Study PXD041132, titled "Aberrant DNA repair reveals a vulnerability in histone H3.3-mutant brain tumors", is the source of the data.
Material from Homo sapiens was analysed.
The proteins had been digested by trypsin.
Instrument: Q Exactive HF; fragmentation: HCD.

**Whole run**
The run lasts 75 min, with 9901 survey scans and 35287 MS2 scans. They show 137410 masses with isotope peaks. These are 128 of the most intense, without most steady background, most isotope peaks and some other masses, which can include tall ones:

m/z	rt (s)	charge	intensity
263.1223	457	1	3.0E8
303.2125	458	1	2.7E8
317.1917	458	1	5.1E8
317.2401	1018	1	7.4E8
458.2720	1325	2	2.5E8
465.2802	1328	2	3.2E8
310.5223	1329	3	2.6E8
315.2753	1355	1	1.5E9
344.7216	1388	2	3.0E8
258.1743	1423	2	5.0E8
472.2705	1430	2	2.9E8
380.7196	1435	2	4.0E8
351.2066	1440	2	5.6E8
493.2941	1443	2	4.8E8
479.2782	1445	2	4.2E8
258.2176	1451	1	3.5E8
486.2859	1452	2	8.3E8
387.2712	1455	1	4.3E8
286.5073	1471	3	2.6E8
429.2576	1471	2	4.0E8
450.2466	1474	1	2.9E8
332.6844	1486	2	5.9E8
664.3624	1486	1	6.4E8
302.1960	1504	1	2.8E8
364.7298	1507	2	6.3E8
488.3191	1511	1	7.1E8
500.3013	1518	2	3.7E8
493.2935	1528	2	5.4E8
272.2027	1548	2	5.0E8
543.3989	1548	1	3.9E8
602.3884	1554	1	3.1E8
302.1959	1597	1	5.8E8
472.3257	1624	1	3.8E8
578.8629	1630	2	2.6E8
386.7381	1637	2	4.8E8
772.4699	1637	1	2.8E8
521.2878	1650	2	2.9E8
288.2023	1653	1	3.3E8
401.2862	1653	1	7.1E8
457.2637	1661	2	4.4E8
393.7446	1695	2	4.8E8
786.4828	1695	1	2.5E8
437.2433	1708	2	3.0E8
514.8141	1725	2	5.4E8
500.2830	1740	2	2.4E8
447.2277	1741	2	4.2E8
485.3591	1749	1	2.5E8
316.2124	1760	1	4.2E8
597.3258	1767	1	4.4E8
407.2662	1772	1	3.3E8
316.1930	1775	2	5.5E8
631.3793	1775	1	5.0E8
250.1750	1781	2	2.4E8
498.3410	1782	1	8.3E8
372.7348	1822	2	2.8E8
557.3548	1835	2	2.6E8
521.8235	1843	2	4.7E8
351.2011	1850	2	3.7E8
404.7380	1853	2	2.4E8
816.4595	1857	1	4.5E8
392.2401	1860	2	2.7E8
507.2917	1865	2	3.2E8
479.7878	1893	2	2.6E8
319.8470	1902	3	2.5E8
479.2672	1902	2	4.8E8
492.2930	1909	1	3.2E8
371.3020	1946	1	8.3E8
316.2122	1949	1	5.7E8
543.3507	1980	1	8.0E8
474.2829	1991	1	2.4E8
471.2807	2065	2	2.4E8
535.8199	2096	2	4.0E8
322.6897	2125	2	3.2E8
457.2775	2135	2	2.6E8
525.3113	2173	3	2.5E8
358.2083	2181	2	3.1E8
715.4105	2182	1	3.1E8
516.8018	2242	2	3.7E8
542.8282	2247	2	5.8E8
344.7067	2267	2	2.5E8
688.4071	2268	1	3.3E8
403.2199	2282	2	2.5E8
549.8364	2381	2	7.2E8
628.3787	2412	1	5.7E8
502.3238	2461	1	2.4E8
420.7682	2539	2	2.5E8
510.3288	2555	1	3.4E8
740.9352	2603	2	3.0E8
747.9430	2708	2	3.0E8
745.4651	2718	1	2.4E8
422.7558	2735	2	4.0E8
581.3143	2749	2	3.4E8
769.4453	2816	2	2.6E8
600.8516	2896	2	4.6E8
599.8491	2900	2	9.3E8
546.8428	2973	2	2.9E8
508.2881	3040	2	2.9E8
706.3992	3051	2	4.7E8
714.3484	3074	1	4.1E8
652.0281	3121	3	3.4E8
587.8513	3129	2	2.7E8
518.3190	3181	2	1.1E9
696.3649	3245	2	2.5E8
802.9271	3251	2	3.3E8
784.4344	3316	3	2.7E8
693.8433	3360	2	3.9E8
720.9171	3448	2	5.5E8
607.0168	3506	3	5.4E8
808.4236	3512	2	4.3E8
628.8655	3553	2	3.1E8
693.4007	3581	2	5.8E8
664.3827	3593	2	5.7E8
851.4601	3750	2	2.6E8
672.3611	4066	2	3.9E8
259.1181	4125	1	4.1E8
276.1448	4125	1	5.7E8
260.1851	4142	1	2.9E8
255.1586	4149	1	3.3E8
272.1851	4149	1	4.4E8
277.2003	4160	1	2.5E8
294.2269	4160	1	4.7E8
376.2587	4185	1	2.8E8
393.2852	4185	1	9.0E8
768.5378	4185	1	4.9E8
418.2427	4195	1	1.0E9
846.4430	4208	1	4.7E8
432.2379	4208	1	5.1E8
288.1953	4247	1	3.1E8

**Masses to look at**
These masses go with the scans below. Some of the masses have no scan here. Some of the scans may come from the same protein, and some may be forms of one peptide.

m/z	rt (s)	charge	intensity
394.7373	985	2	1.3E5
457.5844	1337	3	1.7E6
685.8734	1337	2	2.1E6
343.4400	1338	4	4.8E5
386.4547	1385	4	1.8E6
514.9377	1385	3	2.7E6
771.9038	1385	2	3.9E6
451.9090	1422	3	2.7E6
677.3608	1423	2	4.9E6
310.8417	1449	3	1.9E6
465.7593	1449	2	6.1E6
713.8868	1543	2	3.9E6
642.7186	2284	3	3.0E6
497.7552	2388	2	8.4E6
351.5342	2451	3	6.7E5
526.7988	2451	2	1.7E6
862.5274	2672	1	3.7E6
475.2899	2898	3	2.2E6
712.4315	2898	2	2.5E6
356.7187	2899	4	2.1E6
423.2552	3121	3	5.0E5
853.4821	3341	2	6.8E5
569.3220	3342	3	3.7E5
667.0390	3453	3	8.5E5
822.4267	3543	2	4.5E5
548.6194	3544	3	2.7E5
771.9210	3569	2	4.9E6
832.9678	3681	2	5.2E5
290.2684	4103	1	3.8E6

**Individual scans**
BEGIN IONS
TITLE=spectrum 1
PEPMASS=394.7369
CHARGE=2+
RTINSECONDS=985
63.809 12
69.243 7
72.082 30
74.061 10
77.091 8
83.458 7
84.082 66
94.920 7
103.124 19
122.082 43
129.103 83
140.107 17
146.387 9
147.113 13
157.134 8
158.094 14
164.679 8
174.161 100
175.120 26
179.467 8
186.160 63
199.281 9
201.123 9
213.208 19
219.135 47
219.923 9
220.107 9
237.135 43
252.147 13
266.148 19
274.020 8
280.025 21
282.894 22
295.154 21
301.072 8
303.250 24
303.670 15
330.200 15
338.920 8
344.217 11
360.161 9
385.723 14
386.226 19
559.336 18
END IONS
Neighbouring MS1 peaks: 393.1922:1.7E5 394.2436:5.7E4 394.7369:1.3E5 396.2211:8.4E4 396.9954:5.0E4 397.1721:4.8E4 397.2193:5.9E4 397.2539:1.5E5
Peaks accounted for: none made
Likeliest peptide: none found

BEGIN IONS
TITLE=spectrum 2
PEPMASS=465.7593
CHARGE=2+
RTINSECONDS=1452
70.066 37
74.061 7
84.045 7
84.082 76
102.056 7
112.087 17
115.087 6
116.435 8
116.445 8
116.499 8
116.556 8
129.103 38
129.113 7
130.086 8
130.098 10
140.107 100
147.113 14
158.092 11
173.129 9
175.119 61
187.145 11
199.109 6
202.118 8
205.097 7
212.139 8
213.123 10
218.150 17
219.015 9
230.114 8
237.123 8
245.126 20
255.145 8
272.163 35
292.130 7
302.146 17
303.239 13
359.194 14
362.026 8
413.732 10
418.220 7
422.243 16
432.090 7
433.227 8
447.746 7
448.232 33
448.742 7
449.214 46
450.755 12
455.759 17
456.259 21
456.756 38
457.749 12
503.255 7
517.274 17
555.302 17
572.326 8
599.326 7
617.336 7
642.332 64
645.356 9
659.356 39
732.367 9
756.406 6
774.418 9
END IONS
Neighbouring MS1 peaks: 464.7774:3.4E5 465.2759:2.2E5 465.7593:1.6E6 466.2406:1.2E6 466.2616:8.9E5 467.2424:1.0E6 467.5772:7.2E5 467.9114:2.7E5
Peaks accounted for: y1 at 175.119; y5 at 572.326; y7++ at 422.243; b2 at 272.163; b3 at 359.194; b5 at 503.255; b6 at 659.356; b7 at 756.406; y1-NH3 at 158.092; y2-NH3 at 255.145; y5-NH3 at 555.302; y7-NH3++ at 413.732; b6-NH3 at 642.332; precursor-H2O++ at 456.756; imm P at 70.066; imm R-NH3 at 112.087; imm R at 129.113
Likeliest peptide: SK(+56.03)SGSRPR
Est. probability: 90%
Next best: none
Protein: Leucine-rich repeat-containing protein 59 (LRRC59, Q96AG4)

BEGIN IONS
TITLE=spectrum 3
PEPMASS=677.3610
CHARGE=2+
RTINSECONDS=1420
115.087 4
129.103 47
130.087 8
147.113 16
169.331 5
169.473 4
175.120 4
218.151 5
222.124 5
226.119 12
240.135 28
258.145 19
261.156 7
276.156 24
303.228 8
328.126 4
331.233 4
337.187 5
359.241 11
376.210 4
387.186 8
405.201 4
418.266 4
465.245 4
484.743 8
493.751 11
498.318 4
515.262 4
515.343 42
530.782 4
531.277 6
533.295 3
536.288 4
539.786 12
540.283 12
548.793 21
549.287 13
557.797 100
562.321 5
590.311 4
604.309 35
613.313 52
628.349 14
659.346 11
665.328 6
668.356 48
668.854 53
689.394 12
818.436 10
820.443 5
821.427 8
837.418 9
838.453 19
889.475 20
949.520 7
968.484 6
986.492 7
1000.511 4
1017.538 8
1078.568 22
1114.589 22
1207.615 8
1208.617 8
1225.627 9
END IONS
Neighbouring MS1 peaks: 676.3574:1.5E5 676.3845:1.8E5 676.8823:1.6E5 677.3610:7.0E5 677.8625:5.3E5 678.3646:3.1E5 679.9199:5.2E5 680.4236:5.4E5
Peaks accounted for: y1 at 147.113; y2 at 276.156; y3 at 405.201; y4 at 533.295; y5 at 689.394; y6 at 818.436; y7 at 889.475; y8 at 1017.538; y9 at 1114.589; y9++ at 557.797; b2 at 240.135; b3 at 337.187; b4 at 465.245; b5 at 536.288; b6 at 665.328; b7 at 821.427; b8 at 949.520; b9 at 1078.568; b9++ at 539.786; b10 at 1207.615; b10++ at 604.309; y1-H2O at 129.103; y1-NH3 at 130.087; y2-H2O at 258.145; y3-H2O at 387.186; y8-NH3 at 1000.511; y9-H2O++ at 548.793; y9-NH3++ at 549.287; b2-H2O at 222.124; b9-H2O++ at 530.782; b9-NH3++ at 531.277; precursor-H2O++ at 668.356; precursor-NH3++ at 668.854; PQ internal at 226.119; b9++ isotope at 540.283; b10 isotope at 1208.617
Likeliest peptide: (-17.03)-QKPQAERKEEK
Est. probability: 99%
Next best: none
Protein: Elongation factor 1-gamma (EEF1G, P26641)

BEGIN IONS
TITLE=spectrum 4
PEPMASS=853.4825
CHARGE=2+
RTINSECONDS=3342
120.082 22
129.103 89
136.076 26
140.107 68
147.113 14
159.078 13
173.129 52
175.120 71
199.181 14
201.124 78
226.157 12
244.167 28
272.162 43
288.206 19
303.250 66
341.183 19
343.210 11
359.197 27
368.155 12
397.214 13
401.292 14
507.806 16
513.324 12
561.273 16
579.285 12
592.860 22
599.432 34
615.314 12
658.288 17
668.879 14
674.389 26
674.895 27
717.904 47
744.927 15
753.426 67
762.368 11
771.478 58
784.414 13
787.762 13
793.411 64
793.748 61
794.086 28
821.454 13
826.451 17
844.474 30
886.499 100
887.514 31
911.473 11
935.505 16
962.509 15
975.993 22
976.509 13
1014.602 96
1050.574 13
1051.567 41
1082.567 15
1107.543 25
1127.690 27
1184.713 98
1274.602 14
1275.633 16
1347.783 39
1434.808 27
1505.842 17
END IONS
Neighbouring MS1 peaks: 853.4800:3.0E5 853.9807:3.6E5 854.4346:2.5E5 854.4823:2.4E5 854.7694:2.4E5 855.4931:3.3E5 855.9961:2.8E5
Peaks accounted for: y1 at 175.120; y2 at 288.206; y3 at 401.292; y5 at 599.432; y7 at 771.478; y8 at 886.499; y9 at 1014.602; y9++ at 507.806; y10 at 1127.690; y11 at 1184.713; y11++ at 592.860; y12 at 1347.783; y12++ at 674.389; y13 at 1434.808; y13++ at 717.904; y14 at 1505.842; y14++ at 753.426; b2 at 201.124; b3 at 272.162; b4 at 359.197; b6 at 579.285; b9 at 935.505; b11 at 1107.543; b4-H2O at 341.183; b6-H2O at 561.273; a2 at 173.129; a3 at 244.167; precursor-H2O++ at 844.474; AS internal at 159.078; imm Y at 136.076; y12++ isotope at 674.895
Likeliest peptide: SLASYGLKDGDVVILR
Est. probability: 99%
Next best: none
Protein: Protein DDI1 homolog 2 (DDI2, Q5TDH0)

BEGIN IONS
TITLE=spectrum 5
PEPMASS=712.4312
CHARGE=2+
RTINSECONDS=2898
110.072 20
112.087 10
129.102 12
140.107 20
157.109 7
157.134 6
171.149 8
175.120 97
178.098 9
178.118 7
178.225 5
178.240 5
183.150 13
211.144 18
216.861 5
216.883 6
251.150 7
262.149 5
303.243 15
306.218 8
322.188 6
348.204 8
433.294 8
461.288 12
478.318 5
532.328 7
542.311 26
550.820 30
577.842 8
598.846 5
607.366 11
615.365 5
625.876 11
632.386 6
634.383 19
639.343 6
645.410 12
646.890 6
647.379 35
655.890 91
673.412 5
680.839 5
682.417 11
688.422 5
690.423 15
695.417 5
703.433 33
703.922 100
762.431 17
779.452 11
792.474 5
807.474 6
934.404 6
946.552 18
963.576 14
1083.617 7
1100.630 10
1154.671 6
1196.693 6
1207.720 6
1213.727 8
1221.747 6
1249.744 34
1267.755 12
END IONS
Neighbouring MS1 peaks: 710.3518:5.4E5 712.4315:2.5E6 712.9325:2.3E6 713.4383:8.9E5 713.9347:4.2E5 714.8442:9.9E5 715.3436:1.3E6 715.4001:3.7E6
Peaks accounted for: y1 at 175.120; y5 at 632.386; y6 at 779.452; y7 at 963.576; y8 at 1100.630; y8++ at 550.820; y9 at 1213.727; y9++ at 607.366; y10++ at 655.890; b2 at 211.144; b4 at 461.288; b5 at 645.410; b6 at 792.474; b10 at 1249.744; y1-H2O at 157.109; y5-NH3 at 615.365; y6-NH3 at 762.431; y7-NH3 at 946.552; y8-NH3 at 1083.617; y8-NH3++ at 542.311; y9-NH3 at 1196.693; y9-NH3++ at 598.846; y10-H2O++ at 646.890; y10-NH3++ at 647.379; b3-H2O at 306.218; a2 at 183.150; a4 at 433.294; a10 at 1221.747; precursor-H2O++ at 703.433; precursor-NH3++ at 703.922; LH internal at 251.150; HK(+56.03) internal at 322.188; PLH internal at 348.204; PLHK(+56.03) internal at 532.328; imm H at 110.072; imm R-NH3 at 112.087
Likeliest peptide: IPLHK(+56.03)FTSIRR
Est. probability: 90%
Next best: none
Protein: Cathepsin D (CTSD, P07339)

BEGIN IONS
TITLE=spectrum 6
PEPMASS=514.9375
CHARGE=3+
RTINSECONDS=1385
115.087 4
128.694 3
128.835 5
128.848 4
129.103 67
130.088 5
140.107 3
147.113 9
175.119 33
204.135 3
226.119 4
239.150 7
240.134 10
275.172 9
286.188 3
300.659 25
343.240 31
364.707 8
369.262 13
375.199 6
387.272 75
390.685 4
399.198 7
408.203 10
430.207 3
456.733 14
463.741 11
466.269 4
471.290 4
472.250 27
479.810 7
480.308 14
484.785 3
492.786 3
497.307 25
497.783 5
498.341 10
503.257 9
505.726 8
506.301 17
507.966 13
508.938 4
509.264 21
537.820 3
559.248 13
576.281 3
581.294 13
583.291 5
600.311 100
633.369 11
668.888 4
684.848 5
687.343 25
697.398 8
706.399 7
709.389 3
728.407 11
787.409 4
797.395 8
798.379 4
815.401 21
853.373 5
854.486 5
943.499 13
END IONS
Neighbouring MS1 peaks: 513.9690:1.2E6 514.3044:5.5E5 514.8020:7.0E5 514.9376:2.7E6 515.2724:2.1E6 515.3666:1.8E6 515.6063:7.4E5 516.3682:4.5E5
Peaks accounted for: y1 at 175.119; y3 at 375.199; y4 at 503.257; y5 at 600.311; y5++ at 300.659; y6 at 728.407; y6++ at 364.707; y8++ at 492.786; b4 at 430.207; b5 at 559.248; b6 at 687.343; b7 at 815.401; b7++ at 408.203; b8 at 943.499; b8++ at 472.250; b12++ at 684.848; b7-H2O at 797.395; b7-NH3 at 798.379; b7-H2O++ at 399.198; b8-NH3++ at 463.741; a7 at 787.409; precursor-H2O+++ at 508.938; precursor-NH3+++ at 509.264; PQ internal at 226.119
Likeliest peptide: GSREEKQKPQAER
Est. probability: 99%
Next best: none
Protein: Elongation factor 1-gamma (EEF1G, P26641)

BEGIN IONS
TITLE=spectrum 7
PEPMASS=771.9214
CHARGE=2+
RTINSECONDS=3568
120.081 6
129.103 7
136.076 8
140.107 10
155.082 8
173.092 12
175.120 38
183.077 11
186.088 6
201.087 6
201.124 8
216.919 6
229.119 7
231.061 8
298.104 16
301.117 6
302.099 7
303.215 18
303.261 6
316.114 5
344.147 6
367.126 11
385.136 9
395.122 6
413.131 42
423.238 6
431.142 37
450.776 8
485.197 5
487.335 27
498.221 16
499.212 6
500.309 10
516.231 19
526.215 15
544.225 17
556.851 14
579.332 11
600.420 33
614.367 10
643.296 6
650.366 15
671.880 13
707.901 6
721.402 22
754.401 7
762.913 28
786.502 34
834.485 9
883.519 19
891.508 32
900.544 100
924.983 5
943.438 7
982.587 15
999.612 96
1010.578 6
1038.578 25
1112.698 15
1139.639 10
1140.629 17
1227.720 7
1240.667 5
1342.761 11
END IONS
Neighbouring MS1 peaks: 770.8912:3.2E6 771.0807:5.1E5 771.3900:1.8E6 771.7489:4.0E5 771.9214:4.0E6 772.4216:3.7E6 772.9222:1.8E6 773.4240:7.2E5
Peaks accounted for: y1 at 175.120; y2 at 303.215; y3 at 487.335; y4 at 600.420; y5 at 786.502; y6 at 900.544; y6++ at 450.776; y7 at 999.612; y7++ at 500.309; y8 at 1112.698; y8++ at 556.851; y9 at 1227.720; y9++ at 614.367; y10 at 1342.761; y10++ at 671.880; b2 at 201.087; b3 at 316.114; b4 at 431.142; b5 at 544.225; b6 at 643.296; y6-NH3 at 883.519; y7-NH3 at 982.587; b2-H2O at 183.077; b3-H2O at 298.104; b4-H2O at 413.131; b5-H2O at 526.215; a2 at 173.092; a5 at 516.231; precursor-H2O++ at 762.913; DI-CO internal at 201.124; DI internal at 229.119; DD internal at 231.061; ADD internal at 302.099; DDI internal at 344.147
Likeliest peptide: EADDIVNWLK(+56.03)KR
Est. probability: 85%
Next best: none
Protein: Protein disulfide-isomerase (P4HB, P07237)

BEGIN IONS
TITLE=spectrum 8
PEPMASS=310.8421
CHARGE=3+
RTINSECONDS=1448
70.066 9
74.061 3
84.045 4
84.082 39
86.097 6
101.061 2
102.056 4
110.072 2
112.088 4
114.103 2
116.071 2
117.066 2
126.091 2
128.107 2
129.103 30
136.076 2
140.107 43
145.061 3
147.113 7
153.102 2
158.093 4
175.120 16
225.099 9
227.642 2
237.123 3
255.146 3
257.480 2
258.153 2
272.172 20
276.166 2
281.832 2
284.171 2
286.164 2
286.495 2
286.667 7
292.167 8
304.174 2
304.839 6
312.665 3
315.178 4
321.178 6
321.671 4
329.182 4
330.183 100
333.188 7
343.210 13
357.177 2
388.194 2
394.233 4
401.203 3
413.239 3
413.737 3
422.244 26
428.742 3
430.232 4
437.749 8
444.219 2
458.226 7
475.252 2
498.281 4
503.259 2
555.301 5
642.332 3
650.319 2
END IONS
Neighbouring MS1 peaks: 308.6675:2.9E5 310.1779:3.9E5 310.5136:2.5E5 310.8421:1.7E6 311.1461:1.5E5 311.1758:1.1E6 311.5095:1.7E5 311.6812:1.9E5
Peaks accounted for: y1 at 175.120; y2 at 272.172; y4++ at 258.153; y5++ at 286.667; y7++ at 422.244; y7+++ at 281.832; y1-NH3 at 158.093; y2-NH3 at 255.146; y4-NH3 at 498.281; y5-NH3 at 555.301; y6-NH3++ at 321.671; y7-H2O++ at 413.239; precursor-H2O+++ at 304.839; SG-CO internal at 117.066; SG internal at 145.061; K(+56.03)SG internal at 329.182; SGSR internal at 388.194; imm P at 70.066; imm R-NH3 at 112.088; y7-H2O++ isotope at 413.737
Likeliest peptide: SK(+56.03)SGSRPR
Est. probability: 90%
Next best: none
Protein: Leucine-rich repeat-containing protein 59 (LRRC59, Q96AG4)

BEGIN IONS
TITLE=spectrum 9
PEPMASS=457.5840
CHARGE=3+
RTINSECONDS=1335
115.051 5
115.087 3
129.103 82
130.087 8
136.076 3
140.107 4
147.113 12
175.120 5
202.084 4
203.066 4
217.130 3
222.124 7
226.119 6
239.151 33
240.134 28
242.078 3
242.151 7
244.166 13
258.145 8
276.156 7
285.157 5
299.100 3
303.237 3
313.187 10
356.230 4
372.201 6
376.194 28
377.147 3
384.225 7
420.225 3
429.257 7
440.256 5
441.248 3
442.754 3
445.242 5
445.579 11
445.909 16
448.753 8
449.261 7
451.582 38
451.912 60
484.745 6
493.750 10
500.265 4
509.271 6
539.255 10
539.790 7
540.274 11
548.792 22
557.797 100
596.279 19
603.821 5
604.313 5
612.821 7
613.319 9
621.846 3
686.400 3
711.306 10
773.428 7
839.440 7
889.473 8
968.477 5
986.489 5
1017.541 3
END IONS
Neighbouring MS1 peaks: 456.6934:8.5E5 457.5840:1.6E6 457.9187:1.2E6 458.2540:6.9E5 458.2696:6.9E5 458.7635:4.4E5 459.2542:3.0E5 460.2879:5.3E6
Against scan 3, this peptide measures about 17.02 Da heavier. The peaks in common include scan 3's y1, y2, y7, y8 and y9++. Moved by the same mass, divided by the ion's charge: that scan's b10++ to 612.821.
Peaks accounted for: y1 at 147.113; y2 at 276.156; y7 at 889.473; y7++ at 445.242; y8 at 1017.541; y8++ at 509.271; y9++ at 557.797; y9+++ at 372.201; y10++ at 621.846; b10++ at 612.821; y1-H2O at 129.103; y1-NH3 at 130.087; y2-H2O at 258.145; y8-H2O++ at 500.265; y9-H2O++ at 548.792; b2-H2O at 239.151; b2-NH3 at 240.134; b9-NH3++ at 539.790; b10-H2O++ at 603.821; b10-NH3++ at 604.313; precursor-H2O+++ at 451.582; precursor-NH3+++ at 451.912; PQ internal at 226.119; b10++ isotope at 613.319
Likeliest peptide: QKPQAERKEEK
Est. probability: 99%
Next best: none
Protein: Elongation factor 1-gamma (EEF1G, P26641)
Looks chimeric with: GGSDGYGSGR/2 at m/z 456.69, with b2 at 115.051; y1 at 175.120; b3 at 202.084; y4 at 376.194; y5 at 539.255; y6 at 596.279; y7 at 711.306

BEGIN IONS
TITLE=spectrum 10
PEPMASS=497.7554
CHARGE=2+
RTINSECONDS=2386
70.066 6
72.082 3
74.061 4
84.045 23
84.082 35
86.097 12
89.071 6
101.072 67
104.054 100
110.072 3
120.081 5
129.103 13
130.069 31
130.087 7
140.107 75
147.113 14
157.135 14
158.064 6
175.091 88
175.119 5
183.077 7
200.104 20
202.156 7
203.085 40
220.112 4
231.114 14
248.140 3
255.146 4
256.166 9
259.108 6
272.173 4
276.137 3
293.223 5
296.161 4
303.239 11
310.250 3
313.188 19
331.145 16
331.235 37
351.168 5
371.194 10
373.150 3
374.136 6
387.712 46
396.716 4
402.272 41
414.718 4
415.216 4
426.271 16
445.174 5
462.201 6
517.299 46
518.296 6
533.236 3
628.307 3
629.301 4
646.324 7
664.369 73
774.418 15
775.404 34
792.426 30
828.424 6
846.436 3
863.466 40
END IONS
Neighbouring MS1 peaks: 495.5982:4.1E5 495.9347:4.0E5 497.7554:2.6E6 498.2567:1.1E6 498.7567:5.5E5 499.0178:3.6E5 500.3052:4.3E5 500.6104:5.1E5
Peaks accounted for: y1 at 147.113; y2 at 331.235; y3 at 402.272; y4 at 517.299; y5 at 664.369; y6 at 792.426; y6++ at 396.716; y7 at 863.466; b2 at 203.085; b3 at 331.145; y1-H2O at 129.103; y1-NH3 at 130.087; y6-H2O at 774.418; y6-NH3 at 775.404; y6-H2O++ at 387.712; y7-NH3 at 846.436; a2 at 175.091; AQ internal at 200.104; QF-CO internal at 248.140; AK(+56.03) internal at 256.166; QF internal at 276.137; DAK(+56.03) internal at 371.194; AQFD internal at 462.201; imm Q-NH3 at 84.045; imm K-NH3 at 84.082; imm Q at 101.072; imm M at 104.054; imm F at 120.081
Likeliest peptide: MAQFDAK(+56.03)K
Est. probability: 90%
Next best: none
Protein: Elongation factor 1-gamma (EEF1G, P26641)

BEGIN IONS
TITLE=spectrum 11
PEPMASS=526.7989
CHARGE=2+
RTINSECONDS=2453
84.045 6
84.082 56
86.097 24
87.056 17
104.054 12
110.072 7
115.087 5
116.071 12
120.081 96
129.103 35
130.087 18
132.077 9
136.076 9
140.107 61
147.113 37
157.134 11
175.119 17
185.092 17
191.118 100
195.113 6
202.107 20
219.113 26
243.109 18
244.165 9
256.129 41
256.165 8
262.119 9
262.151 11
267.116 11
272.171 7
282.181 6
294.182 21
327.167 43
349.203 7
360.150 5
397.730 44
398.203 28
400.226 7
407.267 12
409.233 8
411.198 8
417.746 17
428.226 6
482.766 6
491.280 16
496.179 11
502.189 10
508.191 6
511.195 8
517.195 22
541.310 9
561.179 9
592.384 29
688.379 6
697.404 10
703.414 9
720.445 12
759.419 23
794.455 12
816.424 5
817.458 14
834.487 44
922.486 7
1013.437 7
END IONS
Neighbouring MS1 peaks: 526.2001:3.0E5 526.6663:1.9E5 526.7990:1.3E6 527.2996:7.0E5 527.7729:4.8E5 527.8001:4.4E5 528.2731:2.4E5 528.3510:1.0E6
Peaks accounted for: y1 at 147.113; y2 at 294.182; y3 at 407.267; y5 at 592.384; y6 at 720.445; y7 at 834.487; y7++ at 417.746; y8++ at 491.280; b2 at 219.113; b7 at 759.419; y1-H2O at 129.103; y1-NH3 at 130.087; y6-NH3 at 703.414; y7-NH3 at 817.458; y7-NH3++ at 409.233; y8-NH3++ at 482.766; a2 at 191.118; NQ internal at 243.109; FN internal at 262.119; NQGK internal at 428.226; imm Q-NH3 at 84.045; imm K-NH3 at 84.082; imm L/I at 86.097; imm N at 87.056; imm F at 120.081
Likeliest peptide: AFNQGKIFK
Est. probability: 99%
Next best: none
Protein: Elongation factor 1-gamma (EEF1G, P26641)

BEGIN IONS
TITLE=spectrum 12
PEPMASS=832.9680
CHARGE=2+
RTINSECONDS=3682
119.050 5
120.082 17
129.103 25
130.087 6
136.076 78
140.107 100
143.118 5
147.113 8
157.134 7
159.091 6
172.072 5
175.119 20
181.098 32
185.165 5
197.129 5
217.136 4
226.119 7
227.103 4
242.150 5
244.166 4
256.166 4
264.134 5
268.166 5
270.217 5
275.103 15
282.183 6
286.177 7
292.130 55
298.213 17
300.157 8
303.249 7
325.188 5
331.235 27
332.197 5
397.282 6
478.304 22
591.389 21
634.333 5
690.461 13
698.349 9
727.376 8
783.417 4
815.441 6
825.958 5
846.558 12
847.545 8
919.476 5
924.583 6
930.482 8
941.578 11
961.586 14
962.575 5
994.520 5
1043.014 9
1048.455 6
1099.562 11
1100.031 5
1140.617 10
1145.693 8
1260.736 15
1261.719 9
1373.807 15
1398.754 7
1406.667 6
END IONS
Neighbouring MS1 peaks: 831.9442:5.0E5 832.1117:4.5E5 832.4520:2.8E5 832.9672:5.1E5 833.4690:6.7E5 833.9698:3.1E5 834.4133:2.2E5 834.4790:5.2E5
Peaks accounted for: y1 at 147.113; y2 at 331.235; y3 at 478.304; y4 at 591.389; y5 at 690.461; y9 at 1145.693; y10 at 1260.736; y11 at 1373.807; b2 at 292.130; y1-H2O at 129.103; y1-NH3 at 130.087; b2-NH3 at 275.103; a2 at 264.134; QL internal at 242.150; GVV internal at 256.166; DK(+56.03) internal at 300.157; FK(+56.03) internal at 332.197; imm F at 120.082; imm Y at 136.076
Likeliest peptide: YQLDK(+56.03)DGVVLFK(+56.03)K
Est. probability: 90%
Next best: none
Protein: Protein disulfide-isomerase (P4HB, P07237)

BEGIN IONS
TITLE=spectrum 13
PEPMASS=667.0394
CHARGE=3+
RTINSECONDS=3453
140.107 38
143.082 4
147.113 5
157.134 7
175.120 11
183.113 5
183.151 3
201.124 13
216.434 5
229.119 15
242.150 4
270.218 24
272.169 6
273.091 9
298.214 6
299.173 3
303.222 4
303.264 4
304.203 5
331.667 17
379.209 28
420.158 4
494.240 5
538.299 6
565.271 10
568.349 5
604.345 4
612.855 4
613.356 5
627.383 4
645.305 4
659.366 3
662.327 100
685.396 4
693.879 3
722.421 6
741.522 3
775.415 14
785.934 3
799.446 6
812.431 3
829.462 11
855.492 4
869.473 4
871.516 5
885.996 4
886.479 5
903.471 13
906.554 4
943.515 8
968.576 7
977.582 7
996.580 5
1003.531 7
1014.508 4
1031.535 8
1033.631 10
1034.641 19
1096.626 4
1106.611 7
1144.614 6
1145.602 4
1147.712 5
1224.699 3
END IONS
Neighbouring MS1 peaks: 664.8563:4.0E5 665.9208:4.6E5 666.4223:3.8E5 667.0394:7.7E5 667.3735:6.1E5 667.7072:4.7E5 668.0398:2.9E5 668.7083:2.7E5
Peaks accounted for: y1 at 175.120; y3 at 379.209; y4 at 494.240; y5 at 565.271; y6 at 662.327; y6++ at 331.667; y7 at 775.415; y8 at 903.471; y9 at 1031.535; y10 at 1144.614; y12++ at 693.879; y13++ at 785.934; y14++ at 829.462; y15++ at 885.996; y16++ at 943.515; b2 at 229.119; b5 at 613.356; b7 at 855.492; b8 at 968.576; b9 at 1096.626; b10 at 1224.699; b10++ at 612.855; y6-NH3 at 645.305; y9-NH3 at 1014.508; b10-NH3++ at 604.345; a2 at 201.124; LQ internal at 242.150; K(+56.03)N internal at 299.173
Likeliest peptide: LDLSK(+56.03)NKLQQLPADFGR
Est. probability: 85%
Next best: none
Protein: Leucine-rich repeat-containing protein 59 (LRRC59, Q96AG4)

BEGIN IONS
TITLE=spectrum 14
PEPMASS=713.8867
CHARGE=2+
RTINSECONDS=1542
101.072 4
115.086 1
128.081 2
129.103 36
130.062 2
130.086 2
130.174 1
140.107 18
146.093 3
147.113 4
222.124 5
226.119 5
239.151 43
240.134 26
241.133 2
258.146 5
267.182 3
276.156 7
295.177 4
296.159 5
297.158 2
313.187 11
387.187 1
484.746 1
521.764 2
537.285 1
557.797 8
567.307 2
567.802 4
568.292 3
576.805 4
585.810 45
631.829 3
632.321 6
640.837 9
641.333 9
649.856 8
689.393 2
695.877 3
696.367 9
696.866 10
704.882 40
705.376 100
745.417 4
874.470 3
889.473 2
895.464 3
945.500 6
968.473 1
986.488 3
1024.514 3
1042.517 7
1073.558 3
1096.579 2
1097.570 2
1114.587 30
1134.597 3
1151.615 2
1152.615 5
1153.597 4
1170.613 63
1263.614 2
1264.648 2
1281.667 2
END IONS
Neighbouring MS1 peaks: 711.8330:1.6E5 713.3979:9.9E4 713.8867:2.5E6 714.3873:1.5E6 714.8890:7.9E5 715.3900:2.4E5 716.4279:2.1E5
Compared with scan 9, the neutral mass is about 56.03 Da heavier. Recurring here: that scan's y1 and y2. Shifted by that mass, divided by the ion's charge: scan 9's b10++ to 640.837, y7 to 945.500, y8 to 1073.558, y8++ to 537.285, y9++ to 585.810.
Peaks accounted for: y1 at 147.113; y2 at 276.156; y5 at 745.417; y6 at 874.470; y7 at 945.500; y8 at 1073.558; y8++ at 537.285; y9 at 1170.613; y9++ at 585.810; y10++ at 649.856; b9 at 1151.615; b10++ at 640.837; y1-H2O at 129.103; y1-NH3 at 130.086; y2-H2O at 258.146; y3-H2O at 387.187; y9-H2O at 1152.615; y9-NH3 at 1153.597; y9-H2O++ at 576.805; y10-NH3 at 1281.667; b2-H2O at 239.151; b2-NH3 at 240.134; b9-NH3 at 1134.597; b9-H2O++ at 567.307; b9-NH3++ at 567.802; b10-H2O++ at 631.829; b10-NH3++ at 632.321; a1 at 101.072; precursor-H2O++ at 704.882; precursor-NH3++ at 705.376; PQ internal at 226.119; PQA internal at 297.158; b10++ isotope at 641.333
Likeliest peptide: QKPQAERK(+56.03)EEK
Est. probability: 85%
Next best: none
Protein: Elongation factor 1-gamma (EEF1G, P26641)

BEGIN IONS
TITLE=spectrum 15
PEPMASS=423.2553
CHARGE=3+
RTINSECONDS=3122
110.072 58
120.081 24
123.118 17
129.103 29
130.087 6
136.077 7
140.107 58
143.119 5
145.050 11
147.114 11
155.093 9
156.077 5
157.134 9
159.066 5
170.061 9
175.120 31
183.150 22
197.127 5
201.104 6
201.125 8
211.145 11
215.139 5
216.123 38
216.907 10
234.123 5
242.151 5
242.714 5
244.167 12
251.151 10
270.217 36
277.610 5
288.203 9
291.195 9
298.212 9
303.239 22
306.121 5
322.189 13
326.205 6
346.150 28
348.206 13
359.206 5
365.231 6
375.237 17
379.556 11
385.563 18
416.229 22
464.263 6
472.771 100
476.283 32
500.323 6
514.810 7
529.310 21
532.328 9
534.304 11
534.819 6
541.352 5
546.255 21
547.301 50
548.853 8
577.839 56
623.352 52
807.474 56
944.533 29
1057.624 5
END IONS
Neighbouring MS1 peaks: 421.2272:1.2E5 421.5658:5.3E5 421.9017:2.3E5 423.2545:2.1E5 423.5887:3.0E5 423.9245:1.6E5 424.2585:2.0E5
Relative to scan 5, this peptide measures about 156.10 Da lighter. Shared peaks include that scan's b2 and y1. Shifted by that mass, divided by the ion's charge: scan 5's y5 to 476.283 (y4 here), y6 to 623.352 (y5 here), y7 to 807.474 (y6 here), y8 to 944.533 (y7 here), y8++ to 472.771 (y7++ here).
Peaks accounted for: y1 at 175.120; y2 at 288.203; y3 at 375.237; y4 at 476.283; y5 at 623.352; y6 at 807.474; y7 at 944.533; y7++ at 472.771; y8 at 1057.624; y8++ at 529.310; y9++ at 577.839; y9+++ at 385.563; b2 at 211.145; y7-NH3++ at 464.263; a2 at 183.150; SI internal at 201.125; LH internal at 251.151; HK(+56.03) internal at 322.189; PLH internal at 348.206; PLHK(+56.03) internal at 532.328; imm H at 110.072; imm F at 120.081
Likeliest peptide: IPLHK(+56.03)FTSIR
Est. probability: 90%
Next best: none
Protein: Cathepsin D (CTSD, P07339)

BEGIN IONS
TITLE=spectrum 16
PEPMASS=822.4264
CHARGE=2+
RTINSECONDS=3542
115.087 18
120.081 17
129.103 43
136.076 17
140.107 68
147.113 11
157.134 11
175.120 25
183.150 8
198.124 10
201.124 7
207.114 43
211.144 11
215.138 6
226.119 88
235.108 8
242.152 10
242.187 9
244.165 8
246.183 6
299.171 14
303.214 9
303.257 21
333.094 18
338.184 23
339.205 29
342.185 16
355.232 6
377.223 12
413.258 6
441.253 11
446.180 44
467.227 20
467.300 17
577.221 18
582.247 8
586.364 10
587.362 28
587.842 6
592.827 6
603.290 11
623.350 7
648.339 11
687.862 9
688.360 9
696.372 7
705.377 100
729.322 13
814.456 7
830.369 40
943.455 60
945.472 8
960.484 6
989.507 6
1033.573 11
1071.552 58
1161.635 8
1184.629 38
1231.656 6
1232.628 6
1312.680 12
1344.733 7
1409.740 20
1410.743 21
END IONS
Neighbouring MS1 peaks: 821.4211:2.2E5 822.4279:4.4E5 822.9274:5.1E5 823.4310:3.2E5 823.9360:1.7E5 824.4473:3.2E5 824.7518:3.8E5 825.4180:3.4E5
Peaks accounted for: y1 at 175.120; y2 at 338.184; y3 at 467.227; y4 at 582.247; y5 at 729.322; y6 at 830.369; y7 at 943.455; y8 at 1071.552; y9 at 1184.629; y9++ at 592.827; y10 at 1312.680; y11 at 1409.740; y11++ at 705.377; b2 at 235.108; y10-NH3++ at 648.339; y11-H2O++ at 696.372; a2 at 207.114; PQ-CO internal at 198.124; LT internal at 215.138; PQ internal at 226.119; QL internal at 242.152; LK internal at 242.187; PQL internal at 339.205; PQLK internal at 467.300; imm F at 120.081; imm Y at 136.076; y11 isotope at 1410.743
Likeliest peptide: SFPQLKLTFDEYR
Est. probability: 99%
Next best: none
Protein: Annexin A3 (ANXA3, P12429)

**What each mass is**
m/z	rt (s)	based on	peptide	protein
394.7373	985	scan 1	unlabelled	-
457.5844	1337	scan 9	QKPQAERKEEK	EEF1G
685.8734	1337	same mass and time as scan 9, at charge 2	QKPQAERKEEK	EEF1G
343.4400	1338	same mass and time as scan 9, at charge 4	QKPQAERKEEK	EEF1G
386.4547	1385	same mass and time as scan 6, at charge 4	GSREEKQKPQAER	EEF1G
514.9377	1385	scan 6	GSREEKQKPQAER	EEF1G
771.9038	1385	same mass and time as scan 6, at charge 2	GSREEKQKPQAER	EEF1G
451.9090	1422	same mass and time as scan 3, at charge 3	(-17.03)-QKPQAERKEEK	EEF1G
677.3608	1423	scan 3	(-17.03)-QKPQAERKEEK	EEF1G
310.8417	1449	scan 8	SK(+56.03)SGSRPR	LRRC59
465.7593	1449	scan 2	SK(+56.03)SGSRPR	LRRC59
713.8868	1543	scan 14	QKPQAERK(+56.03)EEK	EEF1G
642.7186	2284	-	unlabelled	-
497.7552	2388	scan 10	MAQFDAK(+56.03)K	EEF1G
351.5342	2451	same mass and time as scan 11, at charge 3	AFNQGKIFK	EEF1G
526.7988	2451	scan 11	AFNQGKIFK	EEF1G
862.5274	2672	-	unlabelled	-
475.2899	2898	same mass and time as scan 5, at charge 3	IPLHK(+56.03)FTSIRR	CTSD
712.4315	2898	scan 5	IPLHK(+56.03)FTSIRR	CTSD
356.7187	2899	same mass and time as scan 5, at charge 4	IPLHK(+56.03)FTSIRR	CTSD
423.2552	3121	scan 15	IPLHK(+56.03)FTSIR	CTSD
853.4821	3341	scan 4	SLASYGLKDGDVVILR	DDI2
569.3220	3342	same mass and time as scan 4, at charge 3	SLASYGLKDGDVVILR	DDI2
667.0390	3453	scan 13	LDLSK(+56.03)NKLQQLPADFGR	LRRC59
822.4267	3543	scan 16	SFPQLKLTFDEYR	ANXA3
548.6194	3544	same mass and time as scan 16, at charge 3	SFPQLKLTFDEYR	ANXA3
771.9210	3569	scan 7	EADDIVNWLK(+56.03)KR	P4HB
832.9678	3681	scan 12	YQLDK(+56.03)DGVVLFK(+56.03)K	P4HB
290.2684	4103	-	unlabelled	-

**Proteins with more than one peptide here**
- Scans 2, 8 and 13: 2 peptides of Leucine-rich repeat-containing protein 59 (LRRC59, Q96AG4). These scans cover residues 67-83 and 227-234 of its 307 residues.
- Scans 3, 6, 9, 10, 11 and 14: 4 peptides of Elongation factor 1-gamma (EEF1G, P26641). These scans cover residues 213-220, 236-252 and 429-437 of its 437 residues.
- Scans 5 and 15: 2 peptides of Cathepsin D (CTSD, P07339). These scans cover residues 24-34 of its 412 residues.
- Scans 7 and 12: 2 peptides of Protein disulfide-isomerase (P4HB, P07237). These scans cover residues 121-132 and 196-208 of its 508 residues.